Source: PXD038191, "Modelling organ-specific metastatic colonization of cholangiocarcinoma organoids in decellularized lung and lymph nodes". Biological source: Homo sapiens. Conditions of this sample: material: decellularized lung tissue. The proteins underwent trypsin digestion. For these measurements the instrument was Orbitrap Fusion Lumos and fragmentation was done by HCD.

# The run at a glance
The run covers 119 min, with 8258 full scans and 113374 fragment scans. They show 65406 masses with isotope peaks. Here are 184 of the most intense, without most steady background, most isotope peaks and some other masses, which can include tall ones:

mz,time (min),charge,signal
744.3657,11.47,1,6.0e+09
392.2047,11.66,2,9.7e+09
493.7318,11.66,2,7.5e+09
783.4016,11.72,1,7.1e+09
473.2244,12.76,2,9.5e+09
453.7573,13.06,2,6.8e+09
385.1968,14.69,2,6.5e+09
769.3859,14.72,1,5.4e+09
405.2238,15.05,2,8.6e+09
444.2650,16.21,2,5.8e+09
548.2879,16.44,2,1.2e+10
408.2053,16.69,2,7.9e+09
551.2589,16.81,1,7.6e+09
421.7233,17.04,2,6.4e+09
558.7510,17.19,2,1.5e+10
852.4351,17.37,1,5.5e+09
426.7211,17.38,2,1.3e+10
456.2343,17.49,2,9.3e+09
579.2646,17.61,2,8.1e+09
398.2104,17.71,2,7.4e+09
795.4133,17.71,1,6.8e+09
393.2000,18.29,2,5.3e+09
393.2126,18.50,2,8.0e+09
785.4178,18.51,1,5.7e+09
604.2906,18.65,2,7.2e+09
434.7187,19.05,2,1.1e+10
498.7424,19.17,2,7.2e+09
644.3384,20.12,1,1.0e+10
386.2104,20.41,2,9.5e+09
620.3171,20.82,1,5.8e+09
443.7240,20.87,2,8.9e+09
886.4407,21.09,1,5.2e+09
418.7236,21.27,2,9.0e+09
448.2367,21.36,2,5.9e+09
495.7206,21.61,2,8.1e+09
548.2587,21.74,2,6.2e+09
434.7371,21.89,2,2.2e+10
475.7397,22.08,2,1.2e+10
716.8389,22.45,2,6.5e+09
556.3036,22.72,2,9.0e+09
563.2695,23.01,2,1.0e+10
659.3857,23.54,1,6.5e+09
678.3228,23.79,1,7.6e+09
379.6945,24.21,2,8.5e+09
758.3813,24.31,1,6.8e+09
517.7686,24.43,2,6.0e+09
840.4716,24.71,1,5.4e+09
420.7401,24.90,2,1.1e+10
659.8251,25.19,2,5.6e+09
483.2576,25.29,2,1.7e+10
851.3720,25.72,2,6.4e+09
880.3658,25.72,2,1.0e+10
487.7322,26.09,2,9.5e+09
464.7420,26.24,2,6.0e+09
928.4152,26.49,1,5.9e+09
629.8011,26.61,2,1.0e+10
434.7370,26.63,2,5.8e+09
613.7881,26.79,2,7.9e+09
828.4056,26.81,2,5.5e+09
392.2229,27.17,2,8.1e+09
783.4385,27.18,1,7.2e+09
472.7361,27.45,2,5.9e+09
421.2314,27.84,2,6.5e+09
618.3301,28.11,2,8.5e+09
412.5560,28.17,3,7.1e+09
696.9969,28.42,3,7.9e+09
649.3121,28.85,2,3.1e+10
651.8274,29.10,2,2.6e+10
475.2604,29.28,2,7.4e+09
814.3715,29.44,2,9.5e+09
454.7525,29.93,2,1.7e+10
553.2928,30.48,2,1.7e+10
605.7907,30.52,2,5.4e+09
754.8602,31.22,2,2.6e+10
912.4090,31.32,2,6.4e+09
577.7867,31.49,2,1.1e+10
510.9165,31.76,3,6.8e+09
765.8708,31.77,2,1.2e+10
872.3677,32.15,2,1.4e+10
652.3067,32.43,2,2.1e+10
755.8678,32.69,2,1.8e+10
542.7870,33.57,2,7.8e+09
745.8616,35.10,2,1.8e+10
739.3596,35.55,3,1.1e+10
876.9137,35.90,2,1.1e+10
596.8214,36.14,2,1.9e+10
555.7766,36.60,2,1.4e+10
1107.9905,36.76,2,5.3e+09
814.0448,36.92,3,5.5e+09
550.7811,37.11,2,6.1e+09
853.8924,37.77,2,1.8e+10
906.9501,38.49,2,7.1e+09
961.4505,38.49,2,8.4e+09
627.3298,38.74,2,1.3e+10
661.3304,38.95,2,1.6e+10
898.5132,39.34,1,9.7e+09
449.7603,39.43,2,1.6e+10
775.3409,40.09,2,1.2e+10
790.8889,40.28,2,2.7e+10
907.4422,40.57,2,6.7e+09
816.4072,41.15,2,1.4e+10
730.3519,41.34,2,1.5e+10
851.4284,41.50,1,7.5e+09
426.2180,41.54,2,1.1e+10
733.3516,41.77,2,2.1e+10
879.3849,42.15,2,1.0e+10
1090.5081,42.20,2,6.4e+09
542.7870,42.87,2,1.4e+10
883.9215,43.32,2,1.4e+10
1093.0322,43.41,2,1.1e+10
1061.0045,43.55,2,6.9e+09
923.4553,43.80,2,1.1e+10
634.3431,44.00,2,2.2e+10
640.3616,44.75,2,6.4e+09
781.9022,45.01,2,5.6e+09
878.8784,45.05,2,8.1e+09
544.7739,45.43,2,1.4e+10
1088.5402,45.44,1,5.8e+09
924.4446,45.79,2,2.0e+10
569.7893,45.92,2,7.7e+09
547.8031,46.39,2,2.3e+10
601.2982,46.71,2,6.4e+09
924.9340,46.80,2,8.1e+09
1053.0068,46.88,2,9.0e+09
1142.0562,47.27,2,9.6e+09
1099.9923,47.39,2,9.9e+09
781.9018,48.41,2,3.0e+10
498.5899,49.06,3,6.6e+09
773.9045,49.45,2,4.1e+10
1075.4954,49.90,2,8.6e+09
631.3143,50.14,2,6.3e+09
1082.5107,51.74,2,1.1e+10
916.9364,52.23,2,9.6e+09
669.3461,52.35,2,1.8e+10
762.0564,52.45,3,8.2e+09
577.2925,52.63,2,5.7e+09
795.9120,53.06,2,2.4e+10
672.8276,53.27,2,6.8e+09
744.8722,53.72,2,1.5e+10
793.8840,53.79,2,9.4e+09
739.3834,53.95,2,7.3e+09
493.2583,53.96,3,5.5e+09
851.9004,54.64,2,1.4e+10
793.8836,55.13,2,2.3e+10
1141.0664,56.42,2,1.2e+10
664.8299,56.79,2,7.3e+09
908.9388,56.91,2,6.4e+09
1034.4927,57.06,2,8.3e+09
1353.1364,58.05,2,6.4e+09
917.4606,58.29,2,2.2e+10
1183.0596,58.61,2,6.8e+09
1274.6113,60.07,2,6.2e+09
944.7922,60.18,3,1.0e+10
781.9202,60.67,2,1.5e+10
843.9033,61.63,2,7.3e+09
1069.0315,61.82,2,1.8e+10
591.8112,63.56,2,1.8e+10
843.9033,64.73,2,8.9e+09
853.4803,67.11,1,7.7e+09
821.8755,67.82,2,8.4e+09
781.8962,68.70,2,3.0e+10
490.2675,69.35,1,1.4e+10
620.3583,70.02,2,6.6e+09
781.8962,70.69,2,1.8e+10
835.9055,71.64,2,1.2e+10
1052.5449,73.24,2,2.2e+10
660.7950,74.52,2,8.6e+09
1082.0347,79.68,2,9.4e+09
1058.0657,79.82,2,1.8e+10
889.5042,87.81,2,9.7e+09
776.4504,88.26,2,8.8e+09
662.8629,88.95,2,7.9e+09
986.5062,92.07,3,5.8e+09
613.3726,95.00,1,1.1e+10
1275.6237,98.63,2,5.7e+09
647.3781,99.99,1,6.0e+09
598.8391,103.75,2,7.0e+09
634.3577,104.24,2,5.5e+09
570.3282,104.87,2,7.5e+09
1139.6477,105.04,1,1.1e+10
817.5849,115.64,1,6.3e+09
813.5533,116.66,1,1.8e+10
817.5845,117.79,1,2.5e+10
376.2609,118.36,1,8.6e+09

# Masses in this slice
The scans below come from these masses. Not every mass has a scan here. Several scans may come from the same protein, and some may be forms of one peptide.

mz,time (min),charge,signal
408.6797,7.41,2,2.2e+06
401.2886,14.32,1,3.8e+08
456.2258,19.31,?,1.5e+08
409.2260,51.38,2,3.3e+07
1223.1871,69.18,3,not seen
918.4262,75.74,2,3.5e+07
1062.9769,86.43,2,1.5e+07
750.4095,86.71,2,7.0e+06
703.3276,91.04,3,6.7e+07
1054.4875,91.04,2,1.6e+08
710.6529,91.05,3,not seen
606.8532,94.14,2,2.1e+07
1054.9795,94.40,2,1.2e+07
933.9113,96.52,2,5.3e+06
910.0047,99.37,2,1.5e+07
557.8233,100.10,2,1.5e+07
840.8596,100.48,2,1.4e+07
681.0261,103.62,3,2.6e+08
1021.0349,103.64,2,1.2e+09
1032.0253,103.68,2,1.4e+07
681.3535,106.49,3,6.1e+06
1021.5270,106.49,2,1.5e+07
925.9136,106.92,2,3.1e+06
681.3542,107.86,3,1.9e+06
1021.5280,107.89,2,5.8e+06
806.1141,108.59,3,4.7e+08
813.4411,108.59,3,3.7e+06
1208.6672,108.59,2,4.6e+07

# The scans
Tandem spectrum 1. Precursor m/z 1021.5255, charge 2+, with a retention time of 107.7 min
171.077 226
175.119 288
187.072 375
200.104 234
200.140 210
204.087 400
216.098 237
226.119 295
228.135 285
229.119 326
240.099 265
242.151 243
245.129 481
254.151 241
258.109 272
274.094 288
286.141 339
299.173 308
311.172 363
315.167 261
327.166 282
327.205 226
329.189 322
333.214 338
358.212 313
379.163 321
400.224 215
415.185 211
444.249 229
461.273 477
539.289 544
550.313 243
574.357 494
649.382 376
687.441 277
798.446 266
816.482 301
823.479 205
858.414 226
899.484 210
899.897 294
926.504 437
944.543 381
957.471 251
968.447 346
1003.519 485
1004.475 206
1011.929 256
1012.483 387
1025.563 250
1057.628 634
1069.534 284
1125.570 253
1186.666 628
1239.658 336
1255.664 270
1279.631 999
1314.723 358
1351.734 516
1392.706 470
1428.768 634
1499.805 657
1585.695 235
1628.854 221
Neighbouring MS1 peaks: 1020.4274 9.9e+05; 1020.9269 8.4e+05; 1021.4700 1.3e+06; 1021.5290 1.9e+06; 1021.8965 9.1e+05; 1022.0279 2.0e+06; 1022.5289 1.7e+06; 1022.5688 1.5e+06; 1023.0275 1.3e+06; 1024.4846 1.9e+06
Marked peaks: y(3) +SVK 333.214; y(4) +Q 461.273; y(5) +I 574.357; y(6) +L 687.441; y(7) +E 816.482; y(8) +Q 944.543; y(9) +L 1057.628; y(10) +E 1186.666; y(11) +Q 1314.723; y(12) +N 1428.768; y(13) +A 1499.805; b(2) +GQ[Deamidated] 187.072; b(3) +V 286.141; b(4) +E 415.185; y(4)-NH3 444.249; int(QSV) 315.167
Proposed sequence: GQ[Deamidated]VEQANQELQELIQSVK (almost certain)
Source protein: Laminin subunit beta-2 (LAMB2, P55268)

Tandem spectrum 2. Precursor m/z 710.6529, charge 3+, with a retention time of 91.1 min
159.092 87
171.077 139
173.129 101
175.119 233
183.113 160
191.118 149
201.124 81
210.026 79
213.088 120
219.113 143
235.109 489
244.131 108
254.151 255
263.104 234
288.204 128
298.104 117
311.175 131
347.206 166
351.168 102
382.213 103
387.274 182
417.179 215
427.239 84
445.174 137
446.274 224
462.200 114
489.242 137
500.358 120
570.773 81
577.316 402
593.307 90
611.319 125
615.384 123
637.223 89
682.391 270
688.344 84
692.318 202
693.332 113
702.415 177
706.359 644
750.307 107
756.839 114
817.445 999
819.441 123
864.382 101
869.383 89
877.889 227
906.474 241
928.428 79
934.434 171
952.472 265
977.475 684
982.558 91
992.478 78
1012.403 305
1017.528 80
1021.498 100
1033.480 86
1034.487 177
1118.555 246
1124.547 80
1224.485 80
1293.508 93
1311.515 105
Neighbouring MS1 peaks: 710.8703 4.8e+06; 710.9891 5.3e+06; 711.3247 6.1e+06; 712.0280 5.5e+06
Marked peaks: y(1) +R 175.119; y(3) +AT 347.206; y(4) +V 446.274; y(5) +M 577.316; y(6) +E 706.359; y(7) +I 819.441; y(8) +S 906.474; y(9) +D 1021.498; y(10) +P 1118.555; y(13)²⁺ +GAD[Cation:Na] 692.318; y(14)²⁺ +E 756.839; y(16)²⁺ +NQ 877.889; y(17)²⁺ +L 934.434; b(2) +DF 263.104; b(9) 1012.403; b(11) +PD 1224.485; b(12) +S 1311.515; y(6)-H2O 688.344; y(16)-NH3²⁺ 869.383; b(12)-H2O 1293.508; a(2) 235.109
Proposed sequence: DFLNQEGADPDSIEMVATR with a sodium ion in place of a proton (+21.982 Da) (unlocalised) (highly likely)
Source protein: Laminin subunit beta-2 (LAMB2, P55268)

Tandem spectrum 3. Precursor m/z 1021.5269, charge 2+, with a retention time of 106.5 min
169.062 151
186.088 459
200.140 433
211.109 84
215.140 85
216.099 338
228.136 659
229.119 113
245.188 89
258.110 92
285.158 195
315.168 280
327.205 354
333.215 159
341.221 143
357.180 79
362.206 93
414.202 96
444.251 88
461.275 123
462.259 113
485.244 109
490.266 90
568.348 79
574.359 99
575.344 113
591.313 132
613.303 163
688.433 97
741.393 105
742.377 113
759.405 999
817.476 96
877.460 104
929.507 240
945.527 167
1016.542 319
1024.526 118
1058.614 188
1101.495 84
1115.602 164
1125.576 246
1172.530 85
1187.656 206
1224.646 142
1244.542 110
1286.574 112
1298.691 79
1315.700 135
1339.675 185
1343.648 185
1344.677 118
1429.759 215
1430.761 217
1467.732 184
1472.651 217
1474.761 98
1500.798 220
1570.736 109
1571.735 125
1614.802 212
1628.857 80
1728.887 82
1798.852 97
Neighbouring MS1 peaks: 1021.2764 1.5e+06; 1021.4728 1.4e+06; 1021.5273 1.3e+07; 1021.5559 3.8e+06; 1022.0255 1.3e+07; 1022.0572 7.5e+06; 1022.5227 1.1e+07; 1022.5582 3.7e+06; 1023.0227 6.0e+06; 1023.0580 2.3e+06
Marked peaks: y(3) +SVK 333.215; y(4) +Q[Deamidated] 462.259; y(5) +I 575.344; y(6) +L 688.433; y(7) +E 817.476; y(8) +Q 945.527; y(9) +L 1058.614; y(10) +E 1187.656; y(11) +Q 1315.700; y(12) +N 1429.759; y(13) +A 1500.798; y(14) +Q 1628.857; b(2) +GQ 186.088; b(3) +V 285.158; b(4) +E 414.202; b(6) +QA 613.303; b(13) 1467.732; y(4)-H2O 444.251; y(11)-NH3 1298.691; b(2)-NH3 169.062; int(QVE) 357.180; y(12)+i 1430.761
Proposed sequence: GQVEQANQELQELIQ[Deamidated]SVK (highly likely)
Source protein: Laminin subunit beta-2 (LAMB2, P55268)

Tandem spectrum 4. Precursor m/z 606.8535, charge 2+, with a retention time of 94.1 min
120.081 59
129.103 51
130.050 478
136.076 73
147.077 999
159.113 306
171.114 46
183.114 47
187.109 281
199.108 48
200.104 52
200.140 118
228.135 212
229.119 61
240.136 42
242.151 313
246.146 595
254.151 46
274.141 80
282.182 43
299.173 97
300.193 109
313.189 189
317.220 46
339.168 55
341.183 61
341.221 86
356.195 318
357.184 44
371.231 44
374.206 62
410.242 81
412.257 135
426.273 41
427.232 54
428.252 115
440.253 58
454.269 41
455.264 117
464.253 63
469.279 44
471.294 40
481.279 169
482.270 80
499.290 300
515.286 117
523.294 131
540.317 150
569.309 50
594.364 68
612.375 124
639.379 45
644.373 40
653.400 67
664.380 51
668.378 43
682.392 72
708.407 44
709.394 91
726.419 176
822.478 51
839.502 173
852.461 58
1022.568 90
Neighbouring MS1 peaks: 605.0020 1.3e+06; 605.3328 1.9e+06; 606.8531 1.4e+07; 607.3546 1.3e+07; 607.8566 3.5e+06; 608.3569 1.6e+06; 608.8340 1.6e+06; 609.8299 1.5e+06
Marked peaks: y(1) +Q 147.077; y(2) +V 246.146; y(3) +Q 374.206; b(2) +SV 187.109; b(3) +L 300.193; b(4) +Q 428.252; b(5) +A 499.290; b(6) +I 612.375; b(7) +N 726.419; b(8) +L 839.502; y(1)-NH3 130.050; y(2)-H2O 228.135; y(2)-NH3 229.119; y(3)-H2O 356.195; y(4)-H2O 469.279; b(3)-H2O 282.182; b(4)-H2O 410.242; b(5)-H2O 481.279; b(6)-H2O 594.364; b(7)-H2O 708.407; b(7)-NH3 709.394; b(8)-NH3 822.478; a(2) 159.113; a(5) 471.294; int(QA) 200.104; int(LQ) 242.151; int(AIN) 299.173; int(LQA) 313.189; int(VLQ) 341.221; int(VLQA) 412.257; int(LQAI) 426.273; int(QAIN) 427.232; int(NLQV) 455.264
Proposed sequence: SVLQAINLQVQ (almost certain)
Source protein: Laminin subunit beta-2 (LAMB2, P55268)

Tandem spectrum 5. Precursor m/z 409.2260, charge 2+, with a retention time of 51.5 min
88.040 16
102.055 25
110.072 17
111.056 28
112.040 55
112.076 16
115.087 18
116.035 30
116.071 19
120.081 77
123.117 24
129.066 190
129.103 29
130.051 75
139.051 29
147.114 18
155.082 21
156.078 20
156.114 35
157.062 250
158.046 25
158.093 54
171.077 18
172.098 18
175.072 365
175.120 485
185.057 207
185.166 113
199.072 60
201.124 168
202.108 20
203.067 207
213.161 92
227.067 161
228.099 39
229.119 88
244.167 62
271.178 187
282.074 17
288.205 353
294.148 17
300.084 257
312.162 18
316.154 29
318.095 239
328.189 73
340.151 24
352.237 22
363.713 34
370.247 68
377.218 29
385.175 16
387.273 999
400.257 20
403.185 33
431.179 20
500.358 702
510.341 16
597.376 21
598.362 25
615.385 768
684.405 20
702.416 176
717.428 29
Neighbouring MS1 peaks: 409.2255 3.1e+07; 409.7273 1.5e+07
Marked peaks: y(1) +R 175.120; y(2) +I 288.205; y(3) +V 387.273; y(4) +L 500.358; y(5) +D 615.385; y(6) +S 702.416; b(2) +DS 203.067; b(3) +D 318.095; b(4) +L 431.179; y(1)-NH3 158.093; y(2)-NH3 271.178; y(3)-NH3 370.247; y(5)-H2O 597.376; y(5)-NH3 598.362; y(6)-H2O 684.405; b(2)-H2O 185.057; b(3)-H2O 300.084; a(1) 88.040; a(2) 175.072; a(4) 403.185; int(LV-CO) 185.166; int(DL-CO) 201.124; int(LV) 213.161; int(DL) 229.119; int(SDL) 316.154; int(DLV) 328.189
Proposed sequence: DSDLVIR (about even) / DSDVLIR (less likely)
The peaks leave doubt about the order of one residue pair.

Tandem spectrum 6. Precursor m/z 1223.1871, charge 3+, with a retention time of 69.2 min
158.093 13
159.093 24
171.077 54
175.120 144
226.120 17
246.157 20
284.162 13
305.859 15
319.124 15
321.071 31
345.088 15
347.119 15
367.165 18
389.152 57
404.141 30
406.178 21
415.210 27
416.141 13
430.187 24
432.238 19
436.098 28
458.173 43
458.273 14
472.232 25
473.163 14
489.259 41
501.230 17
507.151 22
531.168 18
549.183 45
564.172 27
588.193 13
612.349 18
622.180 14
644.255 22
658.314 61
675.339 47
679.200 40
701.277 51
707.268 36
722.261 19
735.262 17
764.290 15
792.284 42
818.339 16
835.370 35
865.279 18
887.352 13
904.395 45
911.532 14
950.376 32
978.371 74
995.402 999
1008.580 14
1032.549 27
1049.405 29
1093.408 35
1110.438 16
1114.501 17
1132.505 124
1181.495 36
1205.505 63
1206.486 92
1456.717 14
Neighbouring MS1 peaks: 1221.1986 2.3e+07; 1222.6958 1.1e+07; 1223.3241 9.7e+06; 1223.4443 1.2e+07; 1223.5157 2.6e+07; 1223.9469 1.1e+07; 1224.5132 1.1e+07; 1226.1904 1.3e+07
Marked peaks: nothing assigned
Proposed sequence: none found

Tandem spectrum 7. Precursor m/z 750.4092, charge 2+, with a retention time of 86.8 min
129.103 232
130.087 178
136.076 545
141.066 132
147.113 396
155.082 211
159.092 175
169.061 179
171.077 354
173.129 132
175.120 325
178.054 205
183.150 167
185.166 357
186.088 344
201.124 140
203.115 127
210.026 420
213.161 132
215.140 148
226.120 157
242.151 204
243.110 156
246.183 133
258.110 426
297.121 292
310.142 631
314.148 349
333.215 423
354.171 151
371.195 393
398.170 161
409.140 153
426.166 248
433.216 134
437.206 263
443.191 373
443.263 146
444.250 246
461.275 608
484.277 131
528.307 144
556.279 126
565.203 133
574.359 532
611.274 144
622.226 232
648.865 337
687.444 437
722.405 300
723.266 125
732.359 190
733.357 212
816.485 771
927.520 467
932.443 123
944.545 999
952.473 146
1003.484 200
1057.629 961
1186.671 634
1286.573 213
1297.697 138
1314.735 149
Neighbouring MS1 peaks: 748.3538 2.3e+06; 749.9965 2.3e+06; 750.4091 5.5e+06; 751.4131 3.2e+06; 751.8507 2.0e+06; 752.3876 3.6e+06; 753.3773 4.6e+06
Against scan 1, this peptide measures about 542.23 Da lighter. The peaks in common include scan 1's y(4), y(5), y(6), y(7), y(8), y(9), y(10) and y(11).
Marked peaks: y(1) +K 147.113; y(2) +V 246.183; y(3) +S 333.215; y(4) +Q 461.275; y(5) +I 574.359; y(6) +L 687.444; y(7) +E 816.485; y(8) +Q 944.545; y(9) +L 1057.629; y(10) +E 1186.671; y(11) +Q 1314.735; b(2) +AN 186.088; b(3) +Q 314.148; b(4) +E 443.191; b(5) +L 556.279; y(1)-H2O 129.103; y(1)-NH3 130.087; y(4)-H2O 443.263; y(4)-NH3 444.250; y(8)-NH3 927.520; y(11)-NH3 1297.697; y(11)-H2O²⁺ 648.865; b(2)-NH3 169.061; b(3)-NH3 297.121; b(4)-NH3 426.166; int(LQ) 242.151; int(NQ) 243.110; int(QE) 258.110; int(QEL) 371.195; int(LQEL) 484.277
Proposed sequence: ANQELQELIQSVK (almost certain)
Source protein: Laminin subunit beta-2 (LAMB2, P55268)

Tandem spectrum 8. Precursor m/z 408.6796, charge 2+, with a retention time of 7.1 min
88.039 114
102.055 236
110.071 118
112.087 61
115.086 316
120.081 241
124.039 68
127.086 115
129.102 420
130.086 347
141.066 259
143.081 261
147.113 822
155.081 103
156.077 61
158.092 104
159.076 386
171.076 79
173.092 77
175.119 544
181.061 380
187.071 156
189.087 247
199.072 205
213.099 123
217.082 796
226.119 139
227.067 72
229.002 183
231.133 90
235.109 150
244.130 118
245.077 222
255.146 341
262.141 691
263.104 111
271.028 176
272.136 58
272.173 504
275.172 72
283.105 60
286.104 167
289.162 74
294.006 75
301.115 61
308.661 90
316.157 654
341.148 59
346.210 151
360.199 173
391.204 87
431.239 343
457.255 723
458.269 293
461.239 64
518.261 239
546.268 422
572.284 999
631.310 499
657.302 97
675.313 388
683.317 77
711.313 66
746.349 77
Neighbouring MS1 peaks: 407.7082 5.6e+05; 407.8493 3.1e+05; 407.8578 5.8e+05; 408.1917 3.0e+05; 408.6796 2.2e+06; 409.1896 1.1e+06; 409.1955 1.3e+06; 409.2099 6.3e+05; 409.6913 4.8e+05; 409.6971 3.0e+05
Marked peaks: y(1) +R 175.119; y(2) +P 272.173; y(4) +GQ 457.255; y(5) +D 572.284; b(2) +DE 245.077; y(1)-NH3 158.092; y(2)-NH3 255.146; y(6)-H2O 683.317; b(2)-H2O 227.067; a(1) 88.039; a(2) 217.082; int(DGQ) 301.115; imm. E 102.055; imm. R-NH3 112.087
Proposed sequence: DEDGQPR (highly likely)
Source protein: Laminin subunit beta-2 (LAMB2, P55268)

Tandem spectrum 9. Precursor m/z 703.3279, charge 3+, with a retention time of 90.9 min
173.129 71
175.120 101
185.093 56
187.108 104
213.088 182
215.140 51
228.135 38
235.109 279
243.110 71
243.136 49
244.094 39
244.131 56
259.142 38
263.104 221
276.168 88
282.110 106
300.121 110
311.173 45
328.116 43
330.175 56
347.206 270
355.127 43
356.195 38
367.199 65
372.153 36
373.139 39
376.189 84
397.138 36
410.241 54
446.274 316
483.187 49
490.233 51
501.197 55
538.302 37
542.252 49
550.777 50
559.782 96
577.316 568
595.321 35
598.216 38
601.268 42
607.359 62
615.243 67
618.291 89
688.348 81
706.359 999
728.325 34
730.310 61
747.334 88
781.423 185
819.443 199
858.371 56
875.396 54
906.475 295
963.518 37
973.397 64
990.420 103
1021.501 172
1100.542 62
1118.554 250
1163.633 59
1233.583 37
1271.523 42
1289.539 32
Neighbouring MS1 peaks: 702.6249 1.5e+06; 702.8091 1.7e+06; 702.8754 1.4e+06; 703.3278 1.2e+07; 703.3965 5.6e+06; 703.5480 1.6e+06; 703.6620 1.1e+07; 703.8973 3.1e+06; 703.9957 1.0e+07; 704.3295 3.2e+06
Compared with scan 2, this peptide measures about 21.97 Da lighter. The peaks in common include that scan's y(3), y(4), y(5), y(6), y(7), y(8), y(9) and y(10). Shifted by that mass: scan 2's b(9) to 990.420, b(12) to 1289.539.
Marked peaks: y(1) +R 175.120; y(2) +T 276.168; y(3) +A 347.206; y(4) +V 446.274; y(5) +M 577.316; y(6) +E 706.359; y(7) +I 819.443; y(8) +S 906.475; y(9) +D 1021.501; y(10) +P 1118.554; y(10)²⁺ 559.782; y(11) +D 1233.583; b(2) +DF 263.104; b(3) +L 376.189; b(4) +N 490.233; b(5) +Q 618.291; b(6) +E 747.334; b(8) +GA 875.396; b(9) +D 990.420; b(12) +PDS 1289.539; y(2)-NH3 259.142; y(3)-NH3 330.175; y(6)-H2O 688.348; y(10)-H2O 1100.542; y(10)-H2O²⁺ 550.777; b(5)-NH3 601.268; b(6)-NH3 730.310; b(8)-NH3 858.371; b(9)-NH3 973.397; b(12)-H2O 1271.523; a(2) 235.109; int(DP-CO) 185.093; int(DP) 213.088; int(IE-CO) 215.140; int(LN) 228.135; int(NQ) 243.110; int(IE) 243.136; int(GAD) 244.094; int(PDS-H2O) 282.110; int(PDS) 300.121; int(DPD) 328.116; int(LNQ) 356.195; int(NQE) 372.153; int(EGAD) 373.139; int(PDSIE) 542.252
Proposed sequence: DFLNQEGADPDSIEMVATR (almost certain)
Source protein: Laminin subunit beta-2 (LAMB2, P55268)

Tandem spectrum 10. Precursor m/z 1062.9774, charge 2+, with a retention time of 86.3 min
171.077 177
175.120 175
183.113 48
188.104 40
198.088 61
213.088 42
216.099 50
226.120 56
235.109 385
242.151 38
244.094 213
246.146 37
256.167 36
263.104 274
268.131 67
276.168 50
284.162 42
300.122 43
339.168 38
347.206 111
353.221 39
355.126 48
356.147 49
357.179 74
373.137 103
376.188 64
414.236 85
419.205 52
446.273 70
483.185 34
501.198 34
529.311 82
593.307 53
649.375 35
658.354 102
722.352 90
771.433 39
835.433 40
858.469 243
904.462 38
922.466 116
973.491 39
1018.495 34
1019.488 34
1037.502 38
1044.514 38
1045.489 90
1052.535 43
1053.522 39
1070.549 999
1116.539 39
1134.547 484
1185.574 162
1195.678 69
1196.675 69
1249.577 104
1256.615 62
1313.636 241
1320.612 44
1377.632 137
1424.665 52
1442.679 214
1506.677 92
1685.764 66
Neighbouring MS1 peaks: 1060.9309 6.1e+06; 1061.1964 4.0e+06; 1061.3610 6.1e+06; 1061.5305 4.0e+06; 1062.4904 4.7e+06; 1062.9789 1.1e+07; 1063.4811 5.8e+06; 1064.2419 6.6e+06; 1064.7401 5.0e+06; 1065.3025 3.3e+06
Compared with scan 9, the neutral mass is about 16.98 Da heavier. The peaks in common include scan 9's b(2), b(3), y(1), y(2), y(3) and y(4).
Marked peaks: y(1) +R 175.120; y(2) +T 276.168; y(3) +A 347.206; y(4) +V 446.273; y(5) +M[Oxidation] 593.307; y(6) +E 722.352; y(7) +I 835.433; y(8) +S 922.466; y(9) +D 1037.502; y(10) +P 1134.547; y(11) +D 1249.577; y(12) +A 1320.612; y(13) +G 1377.632; y(14) +E 1506.677; b(2) +DF 263.104; b(3) +L 376.188; y(5)-CH4SO 529.311; y(6)-CH4SO 658.354; y(7)-CH4SO 771.433; y(8)-CH4SO 858.469; y(8)-H2O 904.462; y(9)-CH4SO 973.491; y(9)-H2O 1019.488; y(10)-CH4SO 1070.549; y(10)-H2O 1116.539; y(11)-CH4SO 1185.574; y(12)-CH4SO 1256.615; y(13)-CH4SO 1313.636; y(14)-CH4SO 1442.679; y(16)-CH4SO 1685.764; a(2) 235.109; int(GAD) 244.094; int(PDS) 300.122; int(N[Deamidated]QE-H2O) 355.126; int(LN[Deamidated]Q) 357.179; int(N[Deamidated]QE) 373.137
Proposed sequence: DFLN[Deamidated]QEGADPDSIEM[Oxidation]VATR (more likely than not) / DFLNQ[Deamidated]EGADPDSIEM[Oxidation]VATR (less likely)
Positional isomers that this scan does not fully resolve.
Source protein: Laminin subunit beta-2 (LAMB2, P55268)

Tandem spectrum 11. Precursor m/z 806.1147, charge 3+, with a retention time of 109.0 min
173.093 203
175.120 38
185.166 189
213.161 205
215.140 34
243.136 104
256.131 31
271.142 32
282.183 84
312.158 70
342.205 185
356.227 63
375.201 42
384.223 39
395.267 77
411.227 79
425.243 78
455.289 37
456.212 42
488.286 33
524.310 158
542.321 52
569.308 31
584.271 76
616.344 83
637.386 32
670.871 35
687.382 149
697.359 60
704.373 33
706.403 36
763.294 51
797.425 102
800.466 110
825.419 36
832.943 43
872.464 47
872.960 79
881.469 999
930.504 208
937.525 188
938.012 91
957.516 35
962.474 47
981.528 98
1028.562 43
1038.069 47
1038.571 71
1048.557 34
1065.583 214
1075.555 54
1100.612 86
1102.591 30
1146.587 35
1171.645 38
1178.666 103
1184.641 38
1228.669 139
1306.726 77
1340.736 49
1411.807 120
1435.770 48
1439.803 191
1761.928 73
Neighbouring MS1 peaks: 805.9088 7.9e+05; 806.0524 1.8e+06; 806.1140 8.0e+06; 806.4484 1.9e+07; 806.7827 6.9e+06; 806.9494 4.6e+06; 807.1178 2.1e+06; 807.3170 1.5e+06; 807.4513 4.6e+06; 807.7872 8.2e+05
Marked peaks: y(1) +R 175.120; y(3) +AE 375.201; y(4) +I 488.286; y(6) +GA 616.344; y(7) +A 687.382; y(8) +L 800.466; y(9) +H 937.525; y(10) +Q 1065.583; y(11) +I 1178.666; y(12) +Q 1306.726; y(13) +E 1435.770; y(15)²⁺ +SA 797.425; y(16)²⁺ +A 832.943; y(17) +P 1761.928; y(17)²⁺ 881.469; y(18)²⁺ +I 938.012; y(19)²⁺ +S 981.528; y(20)²⁺ +L 1038.069; y(21)²⁺ +E 1102.591; b(2) +VL 213.161; b(3) +E 342.205; b(4) +L 455.289; b(5) +S 542.321; y(10)-NH3 1048.557; y(17)-H2O²⁺ 872.464; y(17)-NH3²⁺ 872.960; b(5)-H2O 524.310; a(2) 185.166; int(LE-CO) 215.140; int(LE) 243.136; int(PAS) 256.131; int(IPA) 282.183; int(PASAE) 456.212; int(PASAEQ) 584.271; y(20)²⁺+i 1038.571
Proposed sequence: VLELSIPASAEQIQHLAGAIAER (almost certain)
Source protein: Laminin subunit beta-2 (LAMB2, P55268)

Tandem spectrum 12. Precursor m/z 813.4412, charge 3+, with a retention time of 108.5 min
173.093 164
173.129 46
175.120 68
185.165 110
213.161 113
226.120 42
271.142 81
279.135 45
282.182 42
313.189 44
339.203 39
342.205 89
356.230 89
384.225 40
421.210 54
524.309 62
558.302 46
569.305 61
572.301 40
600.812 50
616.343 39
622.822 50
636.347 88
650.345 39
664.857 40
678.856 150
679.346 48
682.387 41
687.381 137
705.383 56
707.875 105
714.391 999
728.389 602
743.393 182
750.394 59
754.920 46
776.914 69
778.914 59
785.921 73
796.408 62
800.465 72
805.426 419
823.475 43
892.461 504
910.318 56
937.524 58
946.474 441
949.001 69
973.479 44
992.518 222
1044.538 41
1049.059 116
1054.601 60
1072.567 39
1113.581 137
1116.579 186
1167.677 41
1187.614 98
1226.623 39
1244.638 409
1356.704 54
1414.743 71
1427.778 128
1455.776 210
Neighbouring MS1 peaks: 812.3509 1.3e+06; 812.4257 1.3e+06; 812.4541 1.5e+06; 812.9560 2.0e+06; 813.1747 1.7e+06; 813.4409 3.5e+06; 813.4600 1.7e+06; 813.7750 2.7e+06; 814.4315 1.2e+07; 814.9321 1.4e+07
Marked peaks: y(1) +R 175.120; y(6) 616.343; y(7) +A 687.381; y(8) +L 800.465; y(9) +H 937.524; y(17)²⁺ 892.461; y(18)²⁺ +I 949.001; y(19)²⁺ +S 992.518; y(20)²⁺ +L 1049.059; y(21)²⁺ +E 1113.581; b(2) +VL 213.161; b(3) +E 342.205; b(5)-H2O 524.309; b(13)-NH3 1356.704; a(2) 185.165; int(IPA) 282.182; int(LAGA) 313.189
Proposed sequence: VLELSIPASAEQIQHLAGAIAER and a sodium ion in place of a proton (+21.982 Da), position not fixed by the fragments (about even)
Source protein: Laminin subunit beta-2 (LAMB2, P55268), if the peptide is right

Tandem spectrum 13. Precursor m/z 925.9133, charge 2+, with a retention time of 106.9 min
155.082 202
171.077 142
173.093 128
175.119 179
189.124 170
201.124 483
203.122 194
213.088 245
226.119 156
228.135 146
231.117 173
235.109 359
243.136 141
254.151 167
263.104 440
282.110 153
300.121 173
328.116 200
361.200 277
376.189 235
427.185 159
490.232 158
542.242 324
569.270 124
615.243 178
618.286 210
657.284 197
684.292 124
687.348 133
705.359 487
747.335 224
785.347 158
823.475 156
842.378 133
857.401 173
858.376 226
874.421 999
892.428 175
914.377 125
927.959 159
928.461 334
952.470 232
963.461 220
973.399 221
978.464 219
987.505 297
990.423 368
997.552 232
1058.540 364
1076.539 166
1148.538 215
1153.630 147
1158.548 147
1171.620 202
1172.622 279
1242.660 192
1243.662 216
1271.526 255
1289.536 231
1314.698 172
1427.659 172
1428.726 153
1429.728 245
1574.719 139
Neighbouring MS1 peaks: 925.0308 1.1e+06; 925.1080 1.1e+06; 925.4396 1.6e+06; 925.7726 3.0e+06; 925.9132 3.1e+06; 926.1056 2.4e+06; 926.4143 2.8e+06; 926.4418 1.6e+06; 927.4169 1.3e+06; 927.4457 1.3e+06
Relative to scan 9, the neutral mass is about 257.15 Da lighter. Recurring here: scan 9's b(2), b(3), b(4), b(5), b(6), b(9) and b(12). Shifted by that mass: that scan's y(4) to 189.124 (y(2) here).
Marked peaks: y(2) +VA 189.124; b(2) +DF 263.104; b(3) +L 376.189; b(4) +N 490.232; b(5) +Q 618.286; b(6) +E 747.335; b(9) +GAD 990.423; b(12) +PDS 1289.536; b(9)-NH3 973.399; b(12)-H2O 1271.526; a(2) 235.109; int(PDS-H2O) 282.110; int(PDS) 300.121; int(DPD) 328.116
Proposed sequence: DFLNQEGADPDSIEMVA (almost certain)
Source protein: Laminin subunit beta-2 (LAMB2, P55268)

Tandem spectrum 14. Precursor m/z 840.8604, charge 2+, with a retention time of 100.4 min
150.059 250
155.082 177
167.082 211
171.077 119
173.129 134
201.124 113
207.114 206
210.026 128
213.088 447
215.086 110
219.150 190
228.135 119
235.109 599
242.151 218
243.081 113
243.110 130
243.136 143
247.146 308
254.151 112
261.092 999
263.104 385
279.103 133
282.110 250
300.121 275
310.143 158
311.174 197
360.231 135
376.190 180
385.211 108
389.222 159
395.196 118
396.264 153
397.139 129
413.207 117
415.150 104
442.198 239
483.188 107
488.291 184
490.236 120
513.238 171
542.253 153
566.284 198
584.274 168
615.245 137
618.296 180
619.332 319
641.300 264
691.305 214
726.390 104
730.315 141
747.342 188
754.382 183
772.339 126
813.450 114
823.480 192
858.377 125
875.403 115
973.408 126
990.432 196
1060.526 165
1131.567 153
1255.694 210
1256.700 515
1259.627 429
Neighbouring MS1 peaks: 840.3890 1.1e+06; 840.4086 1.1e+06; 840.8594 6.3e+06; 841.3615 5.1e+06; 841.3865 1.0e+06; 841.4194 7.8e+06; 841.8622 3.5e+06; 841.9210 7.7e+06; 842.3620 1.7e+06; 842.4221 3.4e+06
Against scan 13, the neutral mass is about 170.11 Da lighter. The peaks in common include that scan's b(2), b(3), b(4), b(5), b(6) and b(9).
Marked peaks: y(1) +M 150.059; y(2) +E 279.103; y(6) 691.305; b(2) +DF 263.104; b(3) +L 376.190; b(4) +N 490.236; b(5) +Q 618.296; b(6) +E 747.342; b(8) +GA 875.403; b(9) +D 990.432; y(2)-H2O 261.092; b(6)-NH3 730.315; b(8)-NH3 858.377; b(9)-NH3 973.408; a(2) 235.109; int(PDS-H2O) 282.110; int(PDS) 300.121; int(PDSI) 413.207; int(DPDS) 415.150; int(PDSIE) 542.253
Proposed sequence: DFLNQEGADPDSIEM (almost certain)
Source protein: Laminin subunit beta-2 (LAMB2, P55268)

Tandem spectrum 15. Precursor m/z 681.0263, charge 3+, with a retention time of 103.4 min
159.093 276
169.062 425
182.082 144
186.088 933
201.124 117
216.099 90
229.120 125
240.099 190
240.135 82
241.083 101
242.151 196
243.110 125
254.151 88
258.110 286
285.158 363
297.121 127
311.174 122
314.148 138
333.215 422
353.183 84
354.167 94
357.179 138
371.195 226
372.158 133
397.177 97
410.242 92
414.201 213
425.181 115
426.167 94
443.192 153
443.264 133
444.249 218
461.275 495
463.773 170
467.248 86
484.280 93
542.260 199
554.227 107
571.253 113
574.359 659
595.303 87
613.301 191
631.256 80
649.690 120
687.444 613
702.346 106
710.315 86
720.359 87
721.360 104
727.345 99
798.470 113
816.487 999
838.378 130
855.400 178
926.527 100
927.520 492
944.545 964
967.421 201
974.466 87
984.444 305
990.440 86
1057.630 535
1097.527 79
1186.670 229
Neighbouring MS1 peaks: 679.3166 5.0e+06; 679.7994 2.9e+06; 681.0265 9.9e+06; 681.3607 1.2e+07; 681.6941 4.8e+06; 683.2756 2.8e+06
Against scan 1, this peptide measures about 0.98 Da lighter. Shared peaks include that scan's y(3), y(4), y(5), y(6), y(7), y(8), y(9) and y(10). Moved by the same mass: scan 1's b(2) to 186.088, b(3) to 285.158, b(4) to 414.201.
Marked peaks: y(3) +SVK 333.215; y(4) +Q 461.275; y(5) +I 574.359; y(6) +L 687.444; y(7) +E 816.487; y(8) +Q 944.545; y(9) +L 1057.630; y(10) +E 1186.670; b(2) +GQ 186.088; b(3) +V 285.158; b(4) +E 414.201; b(5) +Q 542.260; b(6) +A 613.301; b(7) +N 727.345; b(8) +Q 855.400; b(9) +E 984.444; b(10) +L 1097.527; y(4)-H2O 443.264; y(4)-NH3 444.249; y(7)-H2O 798.470; y(8)-H2O 926.527; y(8)-NH3 927.520; y(8)-H2O²⁺ 463.773; b(2)-NH3 169.062; b(4)-NH3 397.177; b(7)-NH3 710.315; b(8)-NH3 838.378; b(9)-NH3 967.421; int(VE-CO) 201.124; int(QS) 216.099; int(VE) 229.120; int(EQ-H2O) 240.099; int(LQ) 242.151; int(NQ) 243.110; int(EQ) 258.110; int(QAN) 314.148; int(QEL-H2O) 353.183; int(QVE) 357.179; int(QEL) 371.195; int(EQAN) 443.192; int(LQEL) 484.280
Proposed sequence: GQVEQANQELQELIQSVK (almost certain)
Source protein: Laminin subunit beta-2 (LAMB2, P55268)

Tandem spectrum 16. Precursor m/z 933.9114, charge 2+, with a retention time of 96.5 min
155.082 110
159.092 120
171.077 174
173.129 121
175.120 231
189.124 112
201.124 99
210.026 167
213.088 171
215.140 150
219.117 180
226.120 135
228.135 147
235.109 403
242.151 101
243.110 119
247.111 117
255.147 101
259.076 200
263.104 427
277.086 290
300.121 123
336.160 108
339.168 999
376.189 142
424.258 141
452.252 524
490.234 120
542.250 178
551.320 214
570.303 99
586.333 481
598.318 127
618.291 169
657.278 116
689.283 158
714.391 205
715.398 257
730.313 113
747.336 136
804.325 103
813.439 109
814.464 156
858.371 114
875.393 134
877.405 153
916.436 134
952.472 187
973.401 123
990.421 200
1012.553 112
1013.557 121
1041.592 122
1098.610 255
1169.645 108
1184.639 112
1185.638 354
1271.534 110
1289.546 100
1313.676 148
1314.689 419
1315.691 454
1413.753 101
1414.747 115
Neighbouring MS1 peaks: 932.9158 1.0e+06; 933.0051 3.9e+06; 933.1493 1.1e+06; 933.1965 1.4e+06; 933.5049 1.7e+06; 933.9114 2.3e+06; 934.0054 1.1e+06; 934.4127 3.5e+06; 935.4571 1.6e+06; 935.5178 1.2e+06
Compared with scan 13, the neutral mass is about 16.00 Da heavier. The peaks in common include scan 13's b(2), b(3), b(4), b(5), b(6), b(9), b(12) and y(2).
Marked peaks: y(2) +VA 189.124; y(3) +M[Oxidation] 336.160; y(8) 877.405; b(2) +DF 263.104; b(3) +L 376.189; b(4) +N 490.234; b(5) +Q 618.291; b(6) +E 747.336; b(8) +GA 875.393; b(9) +D 990.421; b(12) +PDS 1289.546; b(6)-NH3 730.313; b(8)-NH3 858.371; b(9)-NH3 973.401; b(12)-H2O 1271.534; a(2) 235.109; int(PDS) 300.121; int(PDSIE) 542.250; int(PDSIEM[Oxidation]) 689.283
Proposed sequence: DFLNQEGADPDSIEM[Oxidation]VA (almost certain)
Source protein: Laminin subunit beta-2 (LAMB2, P55268)

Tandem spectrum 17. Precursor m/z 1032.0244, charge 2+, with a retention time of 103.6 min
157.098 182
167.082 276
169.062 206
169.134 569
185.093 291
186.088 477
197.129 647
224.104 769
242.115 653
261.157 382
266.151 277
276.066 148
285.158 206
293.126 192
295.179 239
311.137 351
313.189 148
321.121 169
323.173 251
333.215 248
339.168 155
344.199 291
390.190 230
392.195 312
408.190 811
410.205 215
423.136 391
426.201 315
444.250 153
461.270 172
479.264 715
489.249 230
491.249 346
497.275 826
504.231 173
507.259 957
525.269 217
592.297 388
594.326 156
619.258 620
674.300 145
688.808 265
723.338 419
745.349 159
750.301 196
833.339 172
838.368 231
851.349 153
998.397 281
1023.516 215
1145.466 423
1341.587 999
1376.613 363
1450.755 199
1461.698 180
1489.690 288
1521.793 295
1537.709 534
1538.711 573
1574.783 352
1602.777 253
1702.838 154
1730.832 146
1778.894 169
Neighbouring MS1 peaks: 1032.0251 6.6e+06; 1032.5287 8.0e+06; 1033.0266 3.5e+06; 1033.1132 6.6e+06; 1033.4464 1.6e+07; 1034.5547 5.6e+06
Marked peaks: y(3) +SVK 333.215; y(4) +Q 461.270; y(12) 1450.755; y(13) +A 1521.793; y(15) +EQ 1778.894; b(2) +GQ 186.088; b(3) +V 285.158; b(12) 1376.613; b(13) +L 1489.690; b(14) +I 1602.777; b(15) +Q 1730.832; y(4)-NH3 444.250; b(2)-NH3 169.062; b(8)-NH3 838.368; a(13) 1461.698; a(14) 1574.783; a(15) 1702.838; precursor-NH3²⁺ 1023.516
Proposed sequence: GQVEQANQELQELIQSVK and a sodium ion in place of a proton (+21.982 Da), position not fixed by the fragments (about even)
Source protein: Laminin subunit beta-2 (LAMB2, P55268), if the peptide is right

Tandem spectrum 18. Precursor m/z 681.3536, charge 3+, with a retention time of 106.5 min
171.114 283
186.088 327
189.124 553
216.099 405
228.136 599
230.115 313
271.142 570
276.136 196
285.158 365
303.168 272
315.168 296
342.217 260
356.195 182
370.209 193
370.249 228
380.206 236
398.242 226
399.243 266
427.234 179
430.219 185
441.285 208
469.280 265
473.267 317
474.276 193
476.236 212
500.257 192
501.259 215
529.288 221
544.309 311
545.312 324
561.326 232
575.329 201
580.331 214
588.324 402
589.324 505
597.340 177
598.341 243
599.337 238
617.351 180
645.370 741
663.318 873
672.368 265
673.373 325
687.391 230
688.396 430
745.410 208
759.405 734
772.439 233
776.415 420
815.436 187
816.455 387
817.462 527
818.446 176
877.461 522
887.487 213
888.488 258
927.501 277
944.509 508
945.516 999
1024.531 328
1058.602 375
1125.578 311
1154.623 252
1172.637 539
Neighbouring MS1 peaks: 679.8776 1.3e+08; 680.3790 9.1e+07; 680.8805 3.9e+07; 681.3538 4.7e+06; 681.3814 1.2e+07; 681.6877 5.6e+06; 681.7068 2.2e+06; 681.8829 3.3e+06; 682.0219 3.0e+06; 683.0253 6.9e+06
The same neutral mass as scan 3, in a different charge state and at about the same time. Recurring here: that scan's b(2), b(3), y(7), y(8) and y(9).
Marked peaks: y(5) 575.329; y(7) +EL 817.462; y(8) +Q 945.516; y(8)²⁺ 473.267; y(9) +L 1058.602; b(2) +GQ 186.088; b(3) +V 285.158; y(8)-H2O 927.501
Proposed sequence: GQVEQANQELQELIQ[Deamidated]SVK (more likely than not)
Source protein: Laminin subunit beta-2 (LAMB2, P55268), if the peptide is right

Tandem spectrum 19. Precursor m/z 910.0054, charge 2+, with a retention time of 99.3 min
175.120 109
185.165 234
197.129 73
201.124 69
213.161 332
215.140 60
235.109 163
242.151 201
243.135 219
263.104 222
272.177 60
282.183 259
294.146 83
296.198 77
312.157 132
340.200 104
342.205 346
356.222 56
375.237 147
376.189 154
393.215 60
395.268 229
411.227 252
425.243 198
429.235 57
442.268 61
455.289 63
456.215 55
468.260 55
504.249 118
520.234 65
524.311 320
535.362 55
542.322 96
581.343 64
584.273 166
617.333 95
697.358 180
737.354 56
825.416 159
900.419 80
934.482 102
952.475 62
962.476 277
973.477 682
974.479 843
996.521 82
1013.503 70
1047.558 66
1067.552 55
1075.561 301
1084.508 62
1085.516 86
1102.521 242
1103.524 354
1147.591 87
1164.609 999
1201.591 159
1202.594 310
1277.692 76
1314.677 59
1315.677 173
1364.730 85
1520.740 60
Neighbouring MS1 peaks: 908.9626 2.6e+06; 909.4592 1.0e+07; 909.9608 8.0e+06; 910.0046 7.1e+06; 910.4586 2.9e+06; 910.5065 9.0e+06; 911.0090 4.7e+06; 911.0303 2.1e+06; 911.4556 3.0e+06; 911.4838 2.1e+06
Compared with scan 11, this peptide measures about 597.33 Da lighter. Shared peaks include scan 11's b(2), b(3), b(4) and b(5). Shifted by that mass: scan 11's y(9) to 340.200 (y(3) here), y(10) to 468.260 (y(4) here), y(11) to 581.343 (y(5) here), y(17) to 1164.609 (y(11) here).
Marked peaks: y(3) +HLA 340.200; y(4) +Q 468.260; y(5) +I 581.343; y(9) 996.521; y(10) +A 1067.552; y(11) +P 1164.609; y(12) +I 1277.692; y(13) +S 1364.730; b(2) +VL 213.161; b(3) +E 342.205; b(4) +L 455.289; b(5) +S 542.322; y(11)-NH3 1147.591; b(5)-H2O 524.311; a(2) 185.165; int(IPA) 282.183; int(LEL) 356.222; int(PASAE) 456.215; int(PASAEQ) 584.273
Proposed sequence: VLELSIPASAEQIQHLA (almost certain)
Source protein: Laminin subunit beta-2 (LAMB2, P55268)

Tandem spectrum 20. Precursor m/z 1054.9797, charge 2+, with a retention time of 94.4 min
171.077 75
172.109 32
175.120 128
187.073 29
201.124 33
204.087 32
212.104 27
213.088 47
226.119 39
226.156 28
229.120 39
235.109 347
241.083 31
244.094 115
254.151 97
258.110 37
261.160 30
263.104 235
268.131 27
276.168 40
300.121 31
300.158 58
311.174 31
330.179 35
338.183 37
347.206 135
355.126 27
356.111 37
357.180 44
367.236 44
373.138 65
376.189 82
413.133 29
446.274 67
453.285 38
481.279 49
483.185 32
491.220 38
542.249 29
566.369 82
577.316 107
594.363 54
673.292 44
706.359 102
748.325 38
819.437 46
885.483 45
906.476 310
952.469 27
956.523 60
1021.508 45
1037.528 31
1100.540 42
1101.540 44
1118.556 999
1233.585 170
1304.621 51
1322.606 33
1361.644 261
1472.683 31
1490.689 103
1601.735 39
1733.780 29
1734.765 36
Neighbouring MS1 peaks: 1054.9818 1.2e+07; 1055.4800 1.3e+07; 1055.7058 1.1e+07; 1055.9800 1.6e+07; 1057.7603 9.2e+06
Against scan 9, this peptide measures about 0.98 Da heavier. Recurring here: scan 9's y(4), y(5), y(6), y(7), y(8), y(9), y(10) and y(11). Shifted by that mass: scan 9's b(4) to 491.220, b(6) to 748.325.
Marked peaks: y(1) +R 175.120; y(2) +T 276.168; y(3) +A 347.206; y(4) +V 446.274; y(5) +M 577.316; y(6) +E 706.359; y(7) +I 819.437; y(8) +S 906.476; y(9) +D 1021.508; y(10) +P 1118.556; y(11) +D 1233.585; y(12) +A 1304.621; y(13) +G 1361.644; y(14) +E 1490.689; y(16) +N[Deamidated]Q 1733.780; b(2) +DF 263.104; b(3) +L 376.189; b(4) +N[Deamidated] 491.220; b(6) +QE 748.325; y(3)-NH3 330.179; y(10)-H2O 1100.540; y(10)-NH3 1101.540; y(14)-H2O 1472.683; a(2) 235.109; int(EG) 187.073; int(SI) 201.124; int(DP) 213.088; int(LN[Deamidated]) 229.120; int(N[Deamidated]Q) 244.094; int(QE) 258.110; int(FL) 261.160; int(PDS) 300.121; int(N[Deamidated]QE-H2O) 355.126; int(LN[Deamidated]Q) 357.180; int(N[Deamidated]QE) 373.138; int(PDSIE) 542.249; int(PDSIEM) 673.292
Proposed sequence: DFLN[Deamidated]QEGADPDSIEMVATR (almost certain)
Source protein: Laminin subunit beta-2 (LAMB2, P55268)

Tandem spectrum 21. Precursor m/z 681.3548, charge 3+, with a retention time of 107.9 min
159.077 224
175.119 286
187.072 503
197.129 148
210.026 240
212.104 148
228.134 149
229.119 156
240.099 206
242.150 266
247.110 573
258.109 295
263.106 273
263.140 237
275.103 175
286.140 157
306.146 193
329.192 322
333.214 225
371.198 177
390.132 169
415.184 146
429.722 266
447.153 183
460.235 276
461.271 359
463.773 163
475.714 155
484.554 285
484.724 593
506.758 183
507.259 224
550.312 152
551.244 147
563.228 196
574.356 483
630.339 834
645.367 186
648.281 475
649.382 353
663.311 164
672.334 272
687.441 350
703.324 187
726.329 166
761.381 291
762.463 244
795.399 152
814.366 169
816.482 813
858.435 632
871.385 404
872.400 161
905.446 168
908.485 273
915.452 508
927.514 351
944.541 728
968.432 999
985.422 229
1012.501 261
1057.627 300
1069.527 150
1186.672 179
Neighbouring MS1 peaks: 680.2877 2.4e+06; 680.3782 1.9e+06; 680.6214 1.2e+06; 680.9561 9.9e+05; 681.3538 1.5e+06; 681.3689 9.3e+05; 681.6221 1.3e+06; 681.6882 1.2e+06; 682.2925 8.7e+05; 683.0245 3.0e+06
The same neutral mass as scan 1, at another charge and at about the same time. Recurring here: scan 1's y(3), y(4), y(5), y(6), y(7), y(8), y(9) and y(10).
Marked peaks: y(3) +SVK 333.214; y(4) +Q 461.271; y(5) +I 574.356; y(6) +L 687.441; y(7) +E 816.482; y(8) +Q 944.541; y(9) +L 1057.627; y(10) +E 1186.672; b(2) +GQ[Deamidated] 187.072; b(3) +V 286.140; b(4) +E 415.184; b(9) 985.422; y(8)-NH3 927.514; y(8)-H2O²⁺ 463.773; a(2) 159.077
Proposed sequence: GQ[Deamidated]VEQANQELQELIQSVK (almost certain)
Source protein: Laminin subunit beta-2 (LAMB2, P55268)

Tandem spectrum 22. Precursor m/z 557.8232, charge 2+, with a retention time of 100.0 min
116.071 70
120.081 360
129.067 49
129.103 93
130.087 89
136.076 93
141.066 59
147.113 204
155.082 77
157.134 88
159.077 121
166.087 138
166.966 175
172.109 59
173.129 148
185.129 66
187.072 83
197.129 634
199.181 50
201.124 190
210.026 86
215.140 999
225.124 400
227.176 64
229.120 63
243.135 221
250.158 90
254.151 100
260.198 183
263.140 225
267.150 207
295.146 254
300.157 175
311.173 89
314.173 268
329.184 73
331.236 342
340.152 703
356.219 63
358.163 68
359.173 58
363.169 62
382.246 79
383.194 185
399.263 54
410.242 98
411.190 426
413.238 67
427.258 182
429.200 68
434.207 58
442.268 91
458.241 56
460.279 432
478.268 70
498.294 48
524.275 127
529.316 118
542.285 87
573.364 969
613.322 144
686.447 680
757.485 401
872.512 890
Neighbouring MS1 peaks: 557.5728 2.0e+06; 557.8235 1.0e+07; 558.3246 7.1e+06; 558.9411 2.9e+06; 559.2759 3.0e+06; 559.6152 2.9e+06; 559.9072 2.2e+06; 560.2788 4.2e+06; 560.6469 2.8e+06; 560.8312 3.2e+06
Marked peaks: y(1) +K 147.113; y(2) +L 260.198; y(3) +A 331.236; y(4) +E 460.279; y(5) +L 573.364; y(6) +L 686.447; y(7) +A 757.485; y(8) +D 872.512; b(2) +Q[Deamidated]L 243.135; b(3) +D 358.163; b(4) +A 429.200; b(5) +L 542.285; y(1)-H2O 129.103; y(1)-NH3 130.087; y(4)-H2O 442.268; b(2)-H2O 225.124; b(3)-H2O 340.152; b(4)-H2O 411.190; b(5)-H2O 524.275; a(2) 215.140; int(AL-CO) 157.134; int(DA-CO) 159.077; int(AL) 185.129; int(DA) 187.072; int(LL-CO) 199.181; int(LD-CO) 201.124; int(LL) 227.176; int(LD) 229.120; int(LDA) 300.157; int(LEA) 314.173; int(LLE) 356.219; int(ALLE) 427.258
Proposed sequence: Q[Deamidated]LDALLEALK (almost certain)
Source protein: Laminin subunit beta-2 (LAMB2, P55268)

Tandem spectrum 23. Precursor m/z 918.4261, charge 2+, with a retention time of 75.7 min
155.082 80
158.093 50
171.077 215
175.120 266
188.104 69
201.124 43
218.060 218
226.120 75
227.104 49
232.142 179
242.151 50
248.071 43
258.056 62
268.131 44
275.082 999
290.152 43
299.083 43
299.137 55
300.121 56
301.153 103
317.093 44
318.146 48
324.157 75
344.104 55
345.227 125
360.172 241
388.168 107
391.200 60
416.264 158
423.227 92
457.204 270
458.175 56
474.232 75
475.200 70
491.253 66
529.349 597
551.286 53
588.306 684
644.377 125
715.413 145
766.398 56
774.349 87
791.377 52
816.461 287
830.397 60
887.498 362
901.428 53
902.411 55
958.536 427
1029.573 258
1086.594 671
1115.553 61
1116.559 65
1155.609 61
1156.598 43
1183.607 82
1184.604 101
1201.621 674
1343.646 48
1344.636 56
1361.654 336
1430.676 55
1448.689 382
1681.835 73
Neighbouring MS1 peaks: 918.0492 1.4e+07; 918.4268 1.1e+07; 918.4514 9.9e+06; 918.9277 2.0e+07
Marked peaks: y(1) +R 175.120; y(2) +G 232.142; y(3) +L 345.227; y(4) +A 416.264; y(5) +L 529.349; y(6) +D 644.377; y(7) +A 715.413; y(8) +T 816.461; y(9) +A 887.498; y(10) +A 958.536; y(11) +A 1029.573; y(12) +G 1086.594; y(13) +N[Deamidated] 1201.621; y(14) +C[Carbamidomethyl] 1361.654; y(15) +S 1448.689; b(2) +C[Carbamidomethyl]G 218.060; b(3) +G 275.082; b(4) +L 388.168; b(5) +S 475.200; y(1)-NH3 158.093; y(13)-H2O 1183.607; y(13)-NH3 1184.604; y(14)-H2O 1343.646; y(14)-NH3 1344.636; y(15)-H2O 1430.676; a(4) 360.172; int(LS) 201.124; int(ALG) 242.151; int(SC[Carbamidomethyl]) 248.071
Proposed sequence: C[Carbamidomethyl]GGLSC[Carbamidomethyl]N[Deamidated]GAAATADLALGR (almost certain)
Source protein: Laminin subunit beta-2 (LAMB2, P55268)

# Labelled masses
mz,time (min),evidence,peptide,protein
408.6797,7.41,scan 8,DEDGQPR,LAMB2
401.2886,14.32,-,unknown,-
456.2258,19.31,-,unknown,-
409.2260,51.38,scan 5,DSDLVIR (uncertain),-
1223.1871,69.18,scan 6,unknown,-
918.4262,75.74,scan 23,C[Carbamidomethyl]GGLSC[Carbamidomethyl]N[Deamidated]GAAATADLALGR,LAMB2
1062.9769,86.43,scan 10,DFLN[Deamidated]QEGADPDSIEM[Oxidation]VATR (site uncertain),LAMB2
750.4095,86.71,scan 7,ANQELQELIQSVK,LAMB2
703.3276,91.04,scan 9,DFLNQEGADPDSIEMVATR,LAMB2
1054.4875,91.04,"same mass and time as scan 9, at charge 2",DFLNQEGADPDSIEMVATR,LAMB2
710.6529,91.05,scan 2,DFLNQEGADPDSIEMVATR + a sodium ion in place of a proton (+21.982 Da) (site open),LAMB2
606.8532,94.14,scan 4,SVLQAINLQVQ,LAMB2
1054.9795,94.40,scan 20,DFLN[Deamidated]QEGADPDSIEMVATR,LAMB2
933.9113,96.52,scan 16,DFLNQEGADPDSIEM[Oxidation]VA,LAMB2
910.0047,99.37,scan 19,VLELSIPASAEQIQHLA,LAMB2
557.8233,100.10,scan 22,Q[Deamidated]LDALLEALK,LAMB2
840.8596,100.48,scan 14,DFLNQEGADPDSIEM,LAMB2
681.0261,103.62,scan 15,GQVEQANQELQELIQSVK,LAMB2
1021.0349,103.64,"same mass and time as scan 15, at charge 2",GQVEQANQELQELIQSVK,LAMB2
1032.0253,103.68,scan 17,GQVEQANQELQELIQSVK + a sodium ion in place of a proton (+21.982 Da) (site open) (only a guess),"LAMB2, if the peptide is right"
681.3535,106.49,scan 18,GQVEQANQELQELIQ[Deamidated]SVK (uncertain),"LAMB2, if the peptide is right"
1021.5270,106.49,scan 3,GQVEQANQELQELIQ[Deamidated]SVK,LAMB2
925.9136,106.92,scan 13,DFLNQEGADPDSIEMVA,LAMB2
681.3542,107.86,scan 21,GQ[Deamidated]VEQANQELQELIQSVK,LAMB2
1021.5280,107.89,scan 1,GQ[Deamidated]VEQANQELQELIQSVK,LAMB2
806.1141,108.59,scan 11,VLELSIPASAEQIQHLAGAIAER,LAMB2
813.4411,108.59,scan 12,VLELSIPASAEQIQHLAGAIAER with a sodium ion in place of a proton (+21.982 Da) (unlocalised) (only a guess),"LAMB2, if the peptide is right"
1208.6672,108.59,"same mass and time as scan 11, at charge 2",VLELSIPASAEQIQHLAGAIAER,LAMB2

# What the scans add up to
- Scans 1, 2, 3, 4, 7, 8, 9, 10, 11, 13, 14, 15, 16, 19, 20, 21, 22 and 23: 11 peptides of Laminin subunit beta-2 (LAMB2, P55268). These scans cover residues 1430-1455, 1503-1562, 1662-1671 and 1782-1792 of its 1798 residues. Scans 12, 17 and 18 may belong here too.